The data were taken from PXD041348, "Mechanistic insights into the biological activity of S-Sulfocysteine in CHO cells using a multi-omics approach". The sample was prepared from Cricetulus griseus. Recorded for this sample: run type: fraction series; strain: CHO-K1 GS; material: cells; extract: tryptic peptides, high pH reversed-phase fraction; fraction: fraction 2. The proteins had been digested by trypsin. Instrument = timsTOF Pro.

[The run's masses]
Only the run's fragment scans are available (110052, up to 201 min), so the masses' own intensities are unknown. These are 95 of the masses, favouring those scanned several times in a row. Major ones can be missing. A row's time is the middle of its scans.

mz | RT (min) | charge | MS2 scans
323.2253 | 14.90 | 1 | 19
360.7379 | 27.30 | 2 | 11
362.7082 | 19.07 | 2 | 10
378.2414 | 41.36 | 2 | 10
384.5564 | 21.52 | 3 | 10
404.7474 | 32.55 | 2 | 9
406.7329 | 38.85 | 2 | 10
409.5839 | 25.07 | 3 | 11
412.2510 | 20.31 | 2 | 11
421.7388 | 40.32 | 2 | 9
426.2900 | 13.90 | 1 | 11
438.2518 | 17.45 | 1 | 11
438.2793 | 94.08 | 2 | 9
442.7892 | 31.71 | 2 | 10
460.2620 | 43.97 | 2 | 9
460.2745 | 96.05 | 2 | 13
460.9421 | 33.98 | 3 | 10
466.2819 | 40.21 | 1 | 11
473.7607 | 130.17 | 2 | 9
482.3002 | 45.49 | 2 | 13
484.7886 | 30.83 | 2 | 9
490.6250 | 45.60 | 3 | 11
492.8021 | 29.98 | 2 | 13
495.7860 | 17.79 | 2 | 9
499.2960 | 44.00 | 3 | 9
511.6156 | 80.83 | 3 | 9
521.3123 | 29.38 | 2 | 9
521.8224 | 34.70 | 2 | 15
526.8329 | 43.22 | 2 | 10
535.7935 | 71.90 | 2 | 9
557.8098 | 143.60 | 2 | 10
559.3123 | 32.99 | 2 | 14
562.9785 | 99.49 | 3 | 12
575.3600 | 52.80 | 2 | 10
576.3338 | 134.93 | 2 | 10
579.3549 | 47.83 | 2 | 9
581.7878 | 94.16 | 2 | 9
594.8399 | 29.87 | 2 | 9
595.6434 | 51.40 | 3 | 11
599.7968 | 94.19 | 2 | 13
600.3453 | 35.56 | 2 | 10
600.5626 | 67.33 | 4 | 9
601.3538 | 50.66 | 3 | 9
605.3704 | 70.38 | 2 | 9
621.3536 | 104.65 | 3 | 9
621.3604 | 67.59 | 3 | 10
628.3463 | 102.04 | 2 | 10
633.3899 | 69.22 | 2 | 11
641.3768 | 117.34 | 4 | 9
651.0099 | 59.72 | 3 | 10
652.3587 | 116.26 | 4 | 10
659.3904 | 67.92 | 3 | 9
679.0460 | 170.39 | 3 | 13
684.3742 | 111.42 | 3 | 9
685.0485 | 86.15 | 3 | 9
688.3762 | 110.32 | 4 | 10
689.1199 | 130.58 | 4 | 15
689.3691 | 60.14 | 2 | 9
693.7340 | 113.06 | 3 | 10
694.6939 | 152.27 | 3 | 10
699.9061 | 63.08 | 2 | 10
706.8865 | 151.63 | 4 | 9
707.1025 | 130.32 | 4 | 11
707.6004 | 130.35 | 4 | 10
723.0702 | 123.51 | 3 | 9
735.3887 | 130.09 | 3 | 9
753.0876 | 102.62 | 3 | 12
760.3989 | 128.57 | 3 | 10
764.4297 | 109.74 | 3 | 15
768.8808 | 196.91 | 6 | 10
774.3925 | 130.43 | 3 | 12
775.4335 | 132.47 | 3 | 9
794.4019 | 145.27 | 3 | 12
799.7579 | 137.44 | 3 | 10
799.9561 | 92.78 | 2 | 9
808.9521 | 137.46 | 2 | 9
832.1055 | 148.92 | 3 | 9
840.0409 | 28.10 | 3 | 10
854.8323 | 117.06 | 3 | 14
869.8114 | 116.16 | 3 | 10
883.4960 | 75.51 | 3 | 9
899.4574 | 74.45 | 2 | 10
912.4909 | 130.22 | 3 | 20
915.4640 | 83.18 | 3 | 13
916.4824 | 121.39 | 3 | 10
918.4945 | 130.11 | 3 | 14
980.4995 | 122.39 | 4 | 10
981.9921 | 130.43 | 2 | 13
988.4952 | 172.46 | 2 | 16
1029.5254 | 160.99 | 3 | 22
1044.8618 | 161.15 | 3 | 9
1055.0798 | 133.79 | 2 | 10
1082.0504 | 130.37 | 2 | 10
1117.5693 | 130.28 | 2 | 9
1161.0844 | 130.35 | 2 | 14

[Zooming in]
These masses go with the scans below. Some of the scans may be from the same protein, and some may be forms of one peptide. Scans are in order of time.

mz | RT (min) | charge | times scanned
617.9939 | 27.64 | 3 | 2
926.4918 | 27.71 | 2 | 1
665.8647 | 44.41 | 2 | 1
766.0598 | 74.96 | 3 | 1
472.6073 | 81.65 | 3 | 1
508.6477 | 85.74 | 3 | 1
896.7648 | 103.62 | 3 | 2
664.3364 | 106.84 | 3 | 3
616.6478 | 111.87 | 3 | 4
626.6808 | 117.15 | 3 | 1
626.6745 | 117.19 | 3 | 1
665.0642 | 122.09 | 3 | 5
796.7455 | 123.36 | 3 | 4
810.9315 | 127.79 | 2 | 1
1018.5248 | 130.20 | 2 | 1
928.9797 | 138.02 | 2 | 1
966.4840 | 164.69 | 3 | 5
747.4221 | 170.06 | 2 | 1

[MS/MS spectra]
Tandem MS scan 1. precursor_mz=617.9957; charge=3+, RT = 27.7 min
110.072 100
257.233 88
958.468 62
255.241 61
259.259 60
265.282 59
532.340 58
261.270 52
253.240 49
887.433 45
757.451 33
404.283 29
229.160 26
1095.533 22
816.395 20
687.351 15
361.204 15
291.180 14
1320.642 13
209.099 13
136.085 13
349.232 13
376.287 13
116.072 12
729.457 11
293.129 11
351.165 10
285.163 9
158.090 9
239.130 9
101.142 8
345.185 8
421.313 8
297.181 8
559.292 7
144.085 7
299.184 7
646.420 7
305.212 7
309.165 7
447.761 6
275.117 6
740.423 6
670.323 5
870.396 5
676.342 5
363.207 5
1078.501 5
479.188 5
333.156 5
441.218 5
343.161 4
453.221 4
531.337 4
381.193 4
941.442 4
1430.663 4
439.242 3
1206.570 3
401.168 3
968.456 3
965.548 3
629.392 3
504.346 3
Likeliest peptide: [+304.2071]-VQPQHAAEQQQQR
Match confidence: firm, 99%
Protein: Protein transport protein Sec31A (Sec31a, A0A9J7KCA8)
Fragment annotation: [(110.072, "immonium H"), (958.468, "y8"), (532.340, "b2"), (887.433, "y7"), (757.451, "b4"), (404.283, "b1"), (1095.533, "y9"), (816.395, "y6"), (687.351, "y5"), (1320.642, "y11"), (376.287, "a1"), (729.457, "a4"), (158.090, "y1-NH3"), (559.292, "y4"), (305.212, "whole tag"), (447.761, "b5 2+"), (740.423, "b4-NH3"), (670.323, "y5-NH3"), (870.396, "y7-NH3"), (1078.501, "y9-NH3"), (941.442, "y8-NH3"), (439.242, "b5-NH3 2+"), (1206.570, "y10-NH3"), (965.548, "b6"), (629.392, "b3"), (504.346, "a2")]

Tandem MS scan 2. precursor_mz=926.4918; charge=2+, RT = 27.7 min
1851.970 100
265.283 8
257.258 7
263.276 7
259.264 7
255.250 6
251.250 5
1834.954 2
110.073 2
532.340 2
Likeliest peptide: [+304.2071]-VQPQHAAEQQQQR
Match confidence: tentative, 60%
Protein: Protein transport protein Sec31A (Sec31a, A0A9J7KCA8), if the peptide is right
Fragment annotation: [(1851.970, "p"), (110.073, "immonium H"), (532.340, "b2")]

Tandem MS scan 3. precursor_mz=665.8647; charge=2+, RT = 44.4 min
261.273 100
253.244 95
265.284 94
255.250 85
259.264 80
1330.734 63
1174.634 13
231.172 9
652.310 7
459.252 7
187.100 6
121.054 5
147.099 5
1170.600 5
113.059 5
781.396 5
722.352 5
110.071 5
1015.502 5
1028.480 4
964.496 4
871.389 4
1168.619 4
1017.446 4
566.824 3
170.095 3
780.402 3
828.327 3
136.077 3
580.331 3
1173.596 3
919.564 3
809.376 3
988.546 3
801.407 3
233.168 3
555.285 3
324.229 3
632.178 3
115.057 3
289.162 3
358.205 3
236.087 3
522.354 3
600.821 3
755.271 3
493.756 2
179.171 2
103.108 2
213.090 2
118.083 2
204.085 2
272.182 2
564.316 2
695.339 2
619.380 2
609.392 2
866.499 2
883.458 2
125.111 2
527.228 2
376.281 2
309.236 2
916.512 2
Likeliest peptide: unknown

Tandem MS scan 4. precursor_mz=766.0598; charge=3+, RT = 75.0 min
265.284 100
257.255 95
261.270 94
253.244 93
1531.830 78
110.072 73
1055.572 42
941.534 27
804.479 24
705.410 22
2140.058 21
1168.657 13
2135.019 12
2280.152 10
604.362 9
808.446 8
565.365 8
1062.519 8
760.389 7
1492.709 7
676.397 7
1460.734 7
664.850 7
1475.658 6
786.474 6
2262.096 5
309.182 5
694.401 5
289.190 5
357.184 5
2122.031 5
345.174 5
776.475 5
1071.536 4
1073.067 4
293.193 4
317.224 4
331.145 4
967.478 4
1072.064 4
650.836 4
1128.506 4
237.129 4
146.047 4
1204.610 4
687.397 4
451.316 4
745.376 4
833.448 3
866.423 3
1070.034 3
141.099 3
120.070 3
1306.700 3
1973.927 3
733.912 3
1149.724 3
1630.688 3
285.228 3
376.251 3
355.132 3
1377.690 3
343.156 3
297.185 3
Likeliest peptide: [+304.2071]-AVETVHNLC[+57.0215]C[+57.0215]NENK[+304.2071]
Match confidence: firm, 99%
Protein: Negative elongation factor complex member C/D, Th1l (A0A8C2MF80)
Fragment annotation: [(110.072, "immonium H"), (1055.572, "b7"), (941.534, "b6"), (804.479, "b5"), (705.410, "b4"), (1168.657, "b8"), (604.362, "b3"), (808.446, "y4"), (565.365, "y2"), (760.389, "p-NH3 3+"), (1492.709, "y9"), (676.397, "y3-H2O"), (664.850, "b9 2+"), (1475.658, "y9-NH3"), (786.474, "b5-H2O"), (694.401, "y3"), (1128.506, "y6"), (687.397, "b4-H2O"), (451.316, "y1"), (376.251, "b1")]

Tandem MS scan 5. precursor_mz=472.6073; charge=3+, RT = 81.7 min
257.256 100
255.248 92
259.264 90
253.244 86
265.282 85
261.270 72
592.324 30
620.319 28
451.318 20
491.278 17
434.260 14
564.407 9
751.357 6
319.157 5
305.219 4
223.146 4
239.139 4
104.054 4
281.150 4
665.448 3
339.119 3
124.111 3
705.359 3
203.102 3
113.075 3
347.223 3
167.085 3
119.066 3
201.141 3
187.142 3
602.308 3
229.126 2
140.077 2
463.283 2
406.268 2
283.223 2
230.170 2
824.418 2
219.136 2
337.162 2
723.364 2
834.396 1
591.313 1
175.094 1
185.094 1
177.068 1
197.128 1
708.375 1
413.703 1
Likeliest peptide: [+304.2071]-EGEMTLK[+304.2071]
Match confidence: firm, 99%
Protein: Proteasome subunit alpha type (Psma4, G3H0C2)
Fragment annotation: [(592.324, "a3"), (620.319, "b3"), (451.318, "y1"), (491.278, "b2"), (434.260, "b1"), (564.407, "y2"), (751.357, "b4"), (104.054, "immonium M"), (665.448, "y3"), (602.308, "b3-H2O"), (463.283, "a2"), (406.268, "a1"), (723.364, "a4"), (834.396, "b5-H2O")]

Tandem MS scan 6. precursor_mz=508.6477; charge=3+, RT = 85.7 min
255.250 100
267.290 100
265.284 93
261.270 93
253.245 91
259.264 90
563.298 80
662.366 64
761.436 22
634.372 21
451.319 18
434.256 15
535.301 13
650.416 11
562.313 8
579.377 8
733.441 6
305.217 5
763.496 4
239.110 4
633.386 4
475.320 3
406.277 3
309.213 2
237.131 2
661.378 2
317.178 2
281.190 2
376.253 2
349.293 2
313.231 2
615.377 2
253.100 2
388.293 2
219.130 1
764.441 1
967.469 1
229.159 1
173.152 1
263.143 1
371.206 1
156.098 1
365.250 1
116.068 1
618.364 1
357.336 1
Likeliest peptide: [+304.2071]-EEVVIAQK[+304.2071]
Match confidence: firm, 99%
Protein: Protein transport protein Sec31A (Sec31a, A0A9J7KCA8)
Fragment annotation: [(563.298, "b2"), (662.366, "b3"), (761.436, "b4"), (634.372, "a3"), (451.319, "y1"), (434.256, "b1"), (535.301, "a2"), (650.416, "y3"), (579.377, "y2"), (733.441, "a4"), (763.496, "y4"), (633.386, "y3-NH3")]

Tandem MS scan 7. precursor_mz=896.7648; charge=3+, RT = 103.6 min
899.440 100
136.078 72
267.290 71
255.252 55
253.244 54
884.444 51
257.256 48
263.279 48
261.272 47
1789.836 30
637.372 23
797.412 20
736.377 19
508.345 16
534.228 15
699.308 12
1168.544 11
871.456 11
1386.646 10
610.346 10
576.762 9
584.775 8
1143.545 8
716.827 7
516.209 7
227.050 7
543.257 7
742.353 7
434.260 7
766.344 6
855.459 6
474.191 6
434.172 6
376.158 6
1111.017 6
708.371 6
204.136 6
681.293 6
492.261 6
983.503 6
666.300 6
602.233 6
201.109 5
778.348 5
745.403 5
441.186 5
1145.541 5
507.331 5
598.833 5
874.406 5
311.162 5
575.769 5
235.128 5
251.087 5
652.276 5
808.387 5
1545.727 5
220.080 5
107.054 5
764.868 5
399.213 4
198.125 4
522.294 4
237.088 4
Likeliest peptide: [+304.2071]-ESTNYPGDYTLC[+57.0215]VSC[+57.0215]EGK[+304.2071]
Match confidence: firm, 99%
Protein: Tyrosine-protein kinase (Csk, G3IIC0)
Fragment annotation: [(899.440, "b5"), (136.078, "immonium Y"), (884.444, "y5"), (1789.836, "y13"), (637.372, "y3"), (797.412, "y4"), (736.377, "b4"), (508.345, "y2"), (1168.544, "b8"), (1143.545, "y7"), (434.260, "b1"), (492.261, "y6 2+"), (983.503, "y6"), (1545.727, "b11"), (399.213, "y4 2+")]

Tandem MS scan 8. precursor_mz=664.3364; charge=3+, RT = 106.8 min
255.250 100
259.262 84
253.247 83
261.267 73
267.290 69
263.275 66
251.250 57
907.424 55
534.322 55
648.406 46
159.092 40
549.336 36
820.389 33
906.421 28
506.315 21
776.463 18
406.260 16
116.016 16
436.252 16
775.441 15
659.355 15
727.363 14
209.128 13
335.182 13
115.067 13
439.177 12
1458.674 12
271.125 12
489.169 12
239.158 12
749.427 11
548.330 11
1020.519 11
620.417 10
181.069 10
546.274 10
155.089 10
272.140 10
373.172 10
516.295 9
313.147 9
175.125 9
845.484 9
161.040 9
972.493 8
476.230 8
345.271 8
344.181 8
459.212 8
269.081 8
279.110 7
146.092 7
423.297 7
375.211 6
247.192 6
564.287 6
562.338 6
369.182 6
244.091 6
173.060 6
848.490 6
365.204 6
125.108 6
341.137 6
Likeliest peptide: [+304.2071]-TQPPEDISC[+57.0215]IAWNR
Match confidence: good, 90%
Protein: Protein transport protein Sec31A (Sec31a, A0A9J7KCA8)
Fragment annotation: [(534.322, "b2"), (159.092, "immonium W"), (906.421, "y7"), (406.260, "b1"), (659.355, "y5"), (546.274, "y4"), (972.493, "b6")]

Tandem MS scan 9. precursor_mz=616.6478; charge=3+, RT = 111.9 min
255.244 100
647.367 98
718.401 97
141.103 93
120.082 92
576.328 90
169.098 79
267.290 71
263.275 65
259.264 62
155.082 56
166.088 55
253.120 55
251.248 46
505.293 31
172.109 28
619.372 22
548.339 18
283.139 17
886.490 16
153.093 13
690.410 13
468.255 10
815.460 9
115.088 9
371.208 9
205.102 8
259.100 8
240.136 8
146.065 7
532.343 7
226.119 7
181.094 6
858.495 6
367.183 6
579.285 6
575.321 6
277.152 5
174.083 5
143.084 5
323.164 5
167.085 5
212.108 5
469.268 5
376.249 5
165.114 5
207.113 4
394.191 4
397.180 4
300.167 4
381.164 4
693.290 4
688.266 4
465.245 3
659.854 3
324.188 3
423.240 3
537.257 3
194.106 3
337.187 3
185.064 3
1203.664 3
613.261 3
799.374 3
Likeliest peptide: unidentified

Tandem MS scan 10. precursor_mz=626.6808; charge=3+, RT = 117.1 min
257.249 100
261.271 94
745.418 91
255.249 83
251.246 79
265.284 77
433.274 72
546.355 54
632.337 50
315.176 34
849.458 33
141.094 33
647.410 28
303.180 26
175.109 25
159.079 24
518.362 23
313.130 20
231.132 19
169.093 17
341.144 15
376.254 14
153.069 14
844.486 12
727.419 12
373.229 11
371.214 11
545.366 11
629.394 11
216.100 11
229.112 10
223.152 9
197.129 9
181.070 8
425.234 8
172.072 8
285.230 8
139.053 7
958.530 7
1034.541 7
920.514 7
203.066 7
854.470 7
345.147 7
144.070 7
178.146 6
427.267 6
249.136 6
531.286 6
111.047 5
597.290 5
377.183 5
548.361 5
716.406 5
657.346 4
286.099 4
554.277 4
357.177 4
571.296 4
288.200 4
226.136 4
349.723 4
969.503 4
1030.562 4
Likeliest peptide: [+304.2071]-AGITSDANVLTNELR
Match confidence: firm, 99%
Protein: Proteasome subunit alpha type (Psma4, G3H0C2)
Fragment annotation: [(745.418, "y6"), (433.274, "b2"), (546.355, "b3"), (632.337, "y5"), (849.458, "b6"), (647.410, "b4"), (518.362, "a3"), (376.254, "b1"), (844.486, "y7"), (727.419, "y6-H2O"), (629.394, "b4-H2O"), (958.530, "y8"), (1034.541, "b8"), (920.514, "b7"), (531.286, "y4"), (357.177, "int. NEL"), (288.200, "y2")]

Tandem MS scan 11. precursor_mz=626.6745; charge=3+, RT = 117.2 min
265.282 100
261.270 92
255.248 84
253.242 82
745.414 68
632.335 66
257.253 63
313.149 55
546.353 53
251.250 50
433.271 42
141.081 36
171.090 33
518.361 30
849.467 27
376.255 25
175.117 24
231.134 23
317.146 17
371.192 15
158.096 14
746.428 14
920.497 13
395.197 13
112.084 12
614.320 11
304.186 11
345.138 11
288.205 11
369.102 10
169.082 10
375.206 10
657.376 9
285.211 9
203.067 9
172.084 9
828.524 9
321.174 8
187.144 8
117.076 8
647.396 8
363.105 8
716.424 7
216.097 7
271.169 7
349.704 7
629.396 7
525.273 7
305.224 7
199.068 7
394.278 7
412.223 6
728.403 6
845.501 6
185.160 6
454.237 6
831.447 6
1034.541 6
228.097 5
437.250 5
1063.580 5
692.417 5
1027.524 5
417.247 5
The same precursor as scan 10 and at about the same time. Shared peaks include that scan's b3, b4, b6, b7, b8, y2, y5 and y6.
Likeliest peptide: [+304.2071]-AGITSDANVLTNELR
Match confidence: good, 90%
Protein: Proteasome subunit alpha type (Psma4, G3H0C2)
Fragment annotation: [(745.414, "y6"), (632.335, "y5"), (546.353, "b3"), (433.271, "b2"), (518.361, "a3"), (849.467, "b6"), (376.255, "b1"), (175.117, "y1"), (920.497, "b7"), (614.320, "y5-H2O"), (345.138, "int. TNE"), (288.205, "y2"), (647.396, "b4"), (716.424, "b5-H2O"), (629.396, "b4-H2O"), (728.403, "y6-NH3"), (831.447, "b6-H2O"), (1034.541, "b8"), (417.247, "y3")]

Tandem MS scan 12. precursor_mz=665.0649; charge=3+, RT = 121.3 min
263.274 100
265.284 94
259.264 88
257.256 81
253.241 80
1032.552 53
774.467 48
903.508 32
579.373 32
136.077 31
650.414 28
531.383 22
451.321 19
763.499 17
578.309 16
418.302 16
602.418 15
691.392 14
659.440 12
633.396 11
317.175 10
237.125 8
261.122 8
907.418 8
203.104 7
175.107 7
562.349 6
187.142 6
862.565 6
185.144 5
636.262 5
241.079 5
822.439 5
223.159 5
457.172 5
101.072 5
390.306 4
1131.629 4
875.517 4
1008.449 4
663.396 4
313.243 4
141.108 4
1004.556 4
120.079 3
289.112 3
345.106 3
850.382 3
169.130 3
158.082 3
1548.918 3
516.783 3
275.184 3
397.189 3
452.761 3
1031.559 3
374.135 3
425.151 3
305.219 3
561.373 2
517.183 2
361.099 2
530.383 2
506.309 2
Against scan 6, the neutral mass is about 469.25 Da heavier. Shared peaks include scan 6's y1, y2, y3 and y4. Shifted by that mass: scan 6's b1 to 903.508 (b6 here), b2 to 1032.552 (b7 here), b3 to 1131.629 (b8 here).
Likeliest peptide: [+304.2071]-IIAGDEEVVIAQK[+304.2071]
Match confidence: firm, 99%
Protein: Protein transport protein Sec31A (Sec31a, A0A9J7KCA8)
Fragment annotation: [(1032.552, "b7"), (774.467, "b5"), (903.508, "b6"), (579.373, "y2"), (650.414, "y3"), (531.383, "b2"), (451.321, "y1"), (763.499, "y4"), (418.302, "b1"), (602.418, "b3"), (659.440, "b4"), (562.349, "y2-NH3"), (862.565, "y5"), (101.072, "immonium Q"), (390.306, "a1"), (1131.629, "b8"), (875.517, "a6"), (1004.556, "a7")]
Another precursor seems to contribute: [+304.2071]-GTDIMYTGTIDC[+57.0215]WR, 3+, precursor 664.99. Ions: b3 578.309, b4 691.392, b5 822.439, y6 850.382, y8 1008.449

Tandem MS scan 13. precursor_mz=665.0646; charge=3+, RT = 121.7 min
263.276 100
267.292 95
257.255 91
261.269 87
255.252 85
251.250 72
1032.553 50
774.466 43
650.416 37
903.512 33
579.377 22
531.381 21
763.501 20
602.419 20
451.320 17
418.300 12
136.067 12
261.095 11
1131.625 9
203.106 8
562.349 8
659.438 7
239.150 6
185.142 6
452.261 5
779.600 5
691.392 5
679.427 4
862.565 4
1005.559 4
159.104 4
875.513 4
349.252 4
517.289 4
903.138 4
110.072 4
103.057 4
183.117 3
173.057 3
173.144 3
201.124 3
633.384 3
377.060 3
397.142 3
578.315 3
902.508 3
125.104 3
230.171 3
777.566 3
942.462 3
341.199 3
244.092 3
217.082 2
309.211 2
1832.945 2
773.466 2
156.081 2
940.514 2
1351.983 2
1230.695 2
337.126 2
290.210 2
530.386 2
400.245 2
Same precursor as scan 12 and at about the same time. Shared peaks include that scan's b6, b7, b8, y1, y2, y3, y4 and y5.
Likeliest peptide: [+304.2071]-IIAGDEEVVIAQK[+304.2071]
Match confidence: firm, 99%
Protein: Protein transport protein Sec31A (Sec31a, A0A9J7KCA8)
Fragment annotation: [(1032.553, "b7"), (774.466, "b5"), (650.416, "y3"), (903.512, "b6"), (579.377, "y2"), (531.381, "b2"), (763.501, "y4"), (602.419, "b3"), (451.320, "y1"), (418.300, "b1"), (1131.625, "b8"), (562.349, "y2-NH3"), (659.438, "b4"), (862.565, "y5"), (875.513, "a6"), (633.384, "y3-NH3"), (244.092, "int. AGD"), (1230.695, "b9")]

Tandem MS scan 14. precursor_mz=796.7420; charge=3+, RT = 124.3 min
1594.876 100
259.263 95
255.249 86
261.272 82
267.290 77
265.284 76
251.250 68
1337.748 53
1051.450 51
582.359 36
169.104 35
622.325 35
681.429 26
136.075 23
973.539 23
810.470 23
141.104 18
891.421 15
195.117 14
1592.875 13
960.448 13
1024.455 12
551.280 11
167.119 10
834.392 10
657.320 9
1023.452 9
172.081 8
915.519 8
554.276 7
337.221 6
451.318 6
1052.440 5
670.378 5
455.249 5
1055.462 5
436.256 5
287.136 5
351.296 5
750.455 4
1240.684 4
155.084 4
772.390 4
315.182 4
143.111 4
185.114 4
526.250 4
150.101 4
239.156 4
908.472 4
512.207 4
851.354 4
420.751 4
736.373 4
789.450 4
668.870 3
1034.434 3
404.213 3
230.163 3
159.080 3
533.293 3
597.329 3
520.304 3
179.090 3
Likeliest peptide: [+304.2071]-MDAPDGC[+57.0215]PPAVYEVMK[+304.2071]
Match confidence: good, 90%
Protein: Tyrosine-protein kinase (Csk, G3IIC0)
Fragment annotation: [(1337.748, "y9"), (1051.450, "b7"), (582.359, "y2"), (622.325, "b3"), (681.429, "y3"), (136.075, "immonium Y"), (973.539, "y5"), (810.470, "y4"), (891.421, "b6"), (1024.455, "a7 iso1"), (551.280, "b2"), (834.392, "b5"), (657.320, "int. PPAVYE"), (1023.452, "a7"), (451.318, "y1"), (436.256, "b1"), (1240.684, "y8")]

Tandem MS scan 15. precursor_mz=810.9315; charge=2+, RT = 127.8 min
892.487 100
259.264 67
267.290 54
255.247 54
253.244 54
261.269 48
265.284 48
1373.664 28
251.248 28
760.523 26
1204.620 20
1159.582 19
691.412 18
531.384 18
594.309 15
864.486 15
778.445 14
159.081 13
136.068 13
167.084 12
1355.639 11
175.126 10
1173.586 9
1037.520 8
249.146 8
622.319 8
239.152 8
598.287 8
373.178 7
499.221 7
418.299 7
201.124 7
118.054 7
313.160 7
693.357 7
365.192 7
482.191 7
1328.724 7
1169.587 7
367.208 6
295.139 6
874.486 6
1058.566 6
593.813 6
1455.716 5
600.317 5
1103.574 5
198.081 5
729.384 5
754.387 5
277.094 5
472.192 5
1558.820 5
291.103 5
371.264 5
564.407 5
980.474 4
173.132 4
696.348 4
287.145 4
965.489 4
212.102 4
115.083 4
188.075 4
Likeliest peptide: [+304.2071]-ILC[+57.0215]SNPNTGEVL
Match confidence: firm, 99%
Protein: Protein transport protein Sec31A (Sec31a, A0A9J7KCA8)
Fragment annotation: [(892.487, "b5"), (1373.664, "b10-NH3"), (1204.620, "b8"), (691.412, "b3"), (531.384, "b2"), (778.445, "b4"), (598.287, "int. PNTGEV"), (418.299, "b1"), (874.486, "b5-H2O"), (1103.574, "b7"), (729.384, "y7")]

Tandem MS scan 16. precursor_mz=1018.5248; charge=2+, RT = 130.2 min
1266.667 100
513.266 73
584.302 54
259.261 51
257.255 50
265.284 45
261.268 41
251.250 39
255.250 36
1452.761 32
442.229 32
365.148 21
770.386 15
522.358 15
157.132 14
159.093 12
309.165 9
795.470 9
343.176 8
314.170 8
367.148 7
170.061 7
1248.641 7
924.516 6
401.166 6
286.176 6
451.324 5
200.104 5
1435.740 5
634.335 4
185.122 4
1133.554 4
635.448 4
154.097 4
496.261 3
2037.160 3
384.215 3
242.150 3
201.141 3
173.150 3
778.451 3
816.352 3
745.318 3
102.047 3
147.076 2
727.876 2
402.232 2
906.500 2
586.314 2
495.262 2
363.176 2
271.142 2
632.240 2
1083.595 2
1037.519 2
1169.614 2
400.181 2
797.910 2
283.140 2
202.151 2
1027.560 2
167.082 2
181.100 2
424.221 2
Likeliest peptide: [+42.0106]-SAIQAAWPSGTEC[+57.0215]IAK[+304.2071]
Match confidence: firm, 99%
Protein: Tyrosine-protein kinase (Csk, G3IIC0)
Fragment annotation: [(1266.667, "y9"), (513.266, "b5"), (584.302, "b6"), (1452.761, "y10"), (442.229, "b4"), (770.386, "b7"), (522.358, "y2"), (159.093, "immonium W"), (795.470, "y4"), (314.170, "b3"), (1248.641, "y9-H2O"), (924.516, "y5"), (286.176, "a3"), (451.324, "y1"), (200.104, "int. QA"), (1435.740, "y10-NH3"), (635.448, "y3"), (242.150, "int. IQ"), (778.451, "y4-NH3"), (906.500, "y5-H2O"), (495.262, "b5-H2O"), (271.142, "int. QAA"), (1169.614, "y8"), (797.910, "y12 2+"), (424.221, "b4-H2O")]

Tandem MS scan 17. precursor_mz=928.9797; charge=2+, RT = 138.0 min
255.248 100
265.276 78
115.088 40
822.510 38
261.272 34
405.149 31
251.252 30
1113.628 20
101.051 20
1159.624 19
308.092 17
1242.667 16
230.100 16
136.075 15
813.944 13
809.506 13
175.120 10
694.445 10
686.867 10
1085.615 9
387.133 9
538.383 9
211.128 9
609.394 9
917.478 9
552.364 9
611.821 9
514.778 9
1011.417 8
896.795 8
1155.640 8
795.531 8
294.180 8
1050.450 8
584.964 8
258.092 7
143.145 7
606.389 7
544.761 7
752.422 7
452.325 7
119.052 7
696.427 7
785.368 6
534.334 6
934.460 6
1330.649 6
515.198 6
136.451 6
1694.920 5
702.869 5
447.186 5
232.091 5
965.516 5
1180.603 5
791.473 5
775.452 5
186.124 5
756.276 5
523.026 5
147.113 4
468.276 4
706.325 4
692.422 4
Likeliest peptide: [+304.2071]-YLLQYQEPIPC[+57.0215]E
Match confidence: good, 90%
Protein: Proteasome subunit alpha type (Psma4, G3H0C2)
Fragment annotation: [(822.510, "b4"), (405.149, "y3"), (1113.628, "b6"), (308.092, "y2"), (1242.667, "b7"), (136.075, "immonium Y"), (694.445, "b3"), (387.133, "y3-H2O"), (468.276, "b1")]

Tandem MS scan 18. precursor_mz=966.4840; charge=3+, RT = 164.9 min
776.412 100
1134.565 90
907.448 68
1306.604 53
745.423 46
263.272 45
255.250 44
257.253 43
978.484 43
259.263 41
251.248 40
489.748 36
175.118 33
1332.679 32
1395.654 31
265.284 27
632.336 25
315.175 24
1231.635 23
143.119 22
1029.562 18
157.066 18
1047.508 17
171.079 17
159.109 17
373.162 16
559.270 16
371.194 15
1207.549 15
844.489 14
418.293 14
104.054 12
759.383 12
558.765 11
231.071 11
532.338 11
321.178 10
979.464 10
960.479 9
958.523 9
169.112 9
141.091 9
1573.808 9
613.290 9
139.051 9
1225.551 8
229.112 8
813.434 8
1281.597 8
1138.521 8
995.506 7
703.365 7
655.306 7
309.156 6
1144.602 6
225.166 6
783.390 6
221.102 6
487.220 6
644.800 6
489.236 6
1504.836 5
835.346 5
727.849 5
Relative to scan 10, this peptide measures about 1019.41 Da heavier. Recurring here: that scan's y5, y6, y7 and y8. Moved by the same mass: that scan's b1 to 1395.654 (b10 here).
Likeliest peptide: [+304.2071]-LNEDMAC[+57.0215]SVAGITSDANVLTNELR
Match confidence: firm, 99%
Protein: Proteasome subunit alpha type (Psma4, G3H0C2)
Fragment annotation: [(776.412, "b4"), (907.448, "b5"), (1306.604, "b9-H2O"), (745.423, "y6"), (978.484, "b6"), (175.118, "y1"), (1332.679, "y12"), (1395.654, "b10"), (632.336, "y5"), (1231.635, "y11"), (1029.562, "y9"), (1207.549, "b8-H2O"), (844.489, "y7"), (418.293, "b1"), (104.054, "immonium M"), (759.383, "b4-NH3"), (532.338, "b2"), (960.479, "y18 2+"), (958.523, "y8"), (1573.808, "y15"), (1225.551, "b8"), (1138.521, "b7"), (1144.602, "y10")]

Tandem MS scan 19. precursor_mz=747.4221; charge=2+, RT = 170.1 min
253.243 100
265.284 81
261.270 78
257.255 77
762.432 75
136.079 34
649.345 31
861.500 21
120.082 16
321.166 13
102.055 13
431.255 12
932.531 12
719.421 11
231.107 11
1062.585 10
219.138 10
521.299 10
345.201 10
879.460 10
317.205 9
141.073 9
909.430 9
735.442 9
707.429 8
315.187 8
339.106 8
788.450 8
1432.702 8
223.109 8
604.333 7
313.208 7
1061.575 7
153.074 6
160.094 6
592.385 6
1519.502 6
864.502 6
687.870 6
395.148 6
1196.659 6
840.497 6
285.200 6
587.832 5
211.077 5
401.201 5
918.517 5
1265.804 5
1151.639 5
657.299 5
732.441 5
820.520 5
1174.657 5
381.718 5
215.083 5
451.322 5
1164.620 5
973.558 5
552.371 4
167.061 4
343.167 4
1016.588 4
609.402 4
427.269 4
Likeliest peptide: [+304.2071]-GASELVAELSTL
Match confidence: firm, 98%
Protein: Negative elongation factor complex member C/D, Th1l (A0A8C2MF80)
Fragment annotation: [(762.432, "b5"), (649.345, "b4"), (861.500, "b6"), (102.055, "immonium E"), (932.531, "b7"), (1061.575, "b8"), (1174.657, "b9")]

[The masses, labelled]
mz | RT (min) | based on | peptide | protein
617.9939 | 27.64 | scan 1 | [+304.2071]-VQPQHAAEQQQQR | Sec31a
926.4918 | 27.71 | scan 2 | [+304.2071]-VQPQHAAEQQQQR (uncertain) | Sec31a, if the peptide is right
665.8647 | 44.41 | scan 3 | unknown | -
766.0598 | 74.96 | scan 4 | [+304.2071]-AVETVHNLC[+57.0215]C[+57.0215]NENK[+304.2071] | Negative elongation factor complex member C/D, Th1l (A0A8C2MF80)
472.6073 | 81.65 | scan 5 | [+304.2071]-EGEMTLK[+304.2071] | Psma4
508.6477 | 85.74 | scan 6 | [+304.2071]-EEVVIAQK[+304.2071] | Sec31a
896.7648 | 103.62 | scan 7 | [+304.2071]-ESTNYPGDYTLC[+57.0215]VSC[+57.0215]EGK[+304.2071] | Csk
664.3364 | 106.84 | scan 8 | [+304.2071]-TQPPEDISC[+57.0215]IAWNR | Sec31a
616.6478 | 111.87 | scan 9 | unknown | -
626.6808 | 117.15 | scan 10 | [+304.2071]-AGITSDANVLTNELR | Psma4
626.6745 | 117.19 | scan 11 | [+304.2071]-AGITSDANVLTNELR | Psma4
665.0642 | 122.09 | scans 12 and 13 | [+304.2071]-IIAGDEEVVIAQK[+304.2071] | Sec31a
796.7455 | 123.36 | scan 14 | [+304.2071]-MDAPDGC[+57.0215]PPAVYEVMK[+304.2071] | Csk
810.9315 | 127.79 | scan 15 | [+304.2071]-ILC[+57.0215]SNPNTGEVL | Sec31a
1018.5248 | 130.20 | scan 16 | [+42.0106]-SAIQAAWPSGTEC[+57.0215]IAK[+304.2071] | Csk
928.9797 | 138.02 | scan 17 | [+304.2071]-YLLQYQEPIPC[+57.0215]E | Psma4
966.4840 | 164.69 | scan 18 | [+304.2071]-LNEDMAC[+57.0215]SVAGITSDANVLTNELR | Psma4
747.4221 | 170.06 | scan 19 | [+304.2071]-GASELVAELSTL | Negative elongation factor complex member C/D, Th1l (A0A8C2MF80)

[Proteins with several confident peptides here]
- Scans 1, 6, 8, 12, 13 and 15: 5 peptides of Protein transport protein Sec31A (Sec31a, A0A9J7KCA8). These scans cover residues 106-118, 165-178, 285-296 and 412-424 of its 1250 residues. Scan 2 may belong here too.
- Scans 4 and 19: 2 peptides of Negative elongation factor complex member C/D, Th1l (A0A8C2MF80). These scans cover residues 409-434 of its 610 residues.
- Scans 5, 10, 11, 17 and 18: 4 peptides of Proteasome subunit alpha type (Psma4, G3H0C2). These scans cover residues 68-91, 97-108 and 181-187 of its 261 residues.
- Scans 7, 14 and 16: 3 peptides of Tyrosine-protein kinase (Csk, G3IIC0). These scans cover residues 2-17, 108-125 and 405-420 of its 450 residues.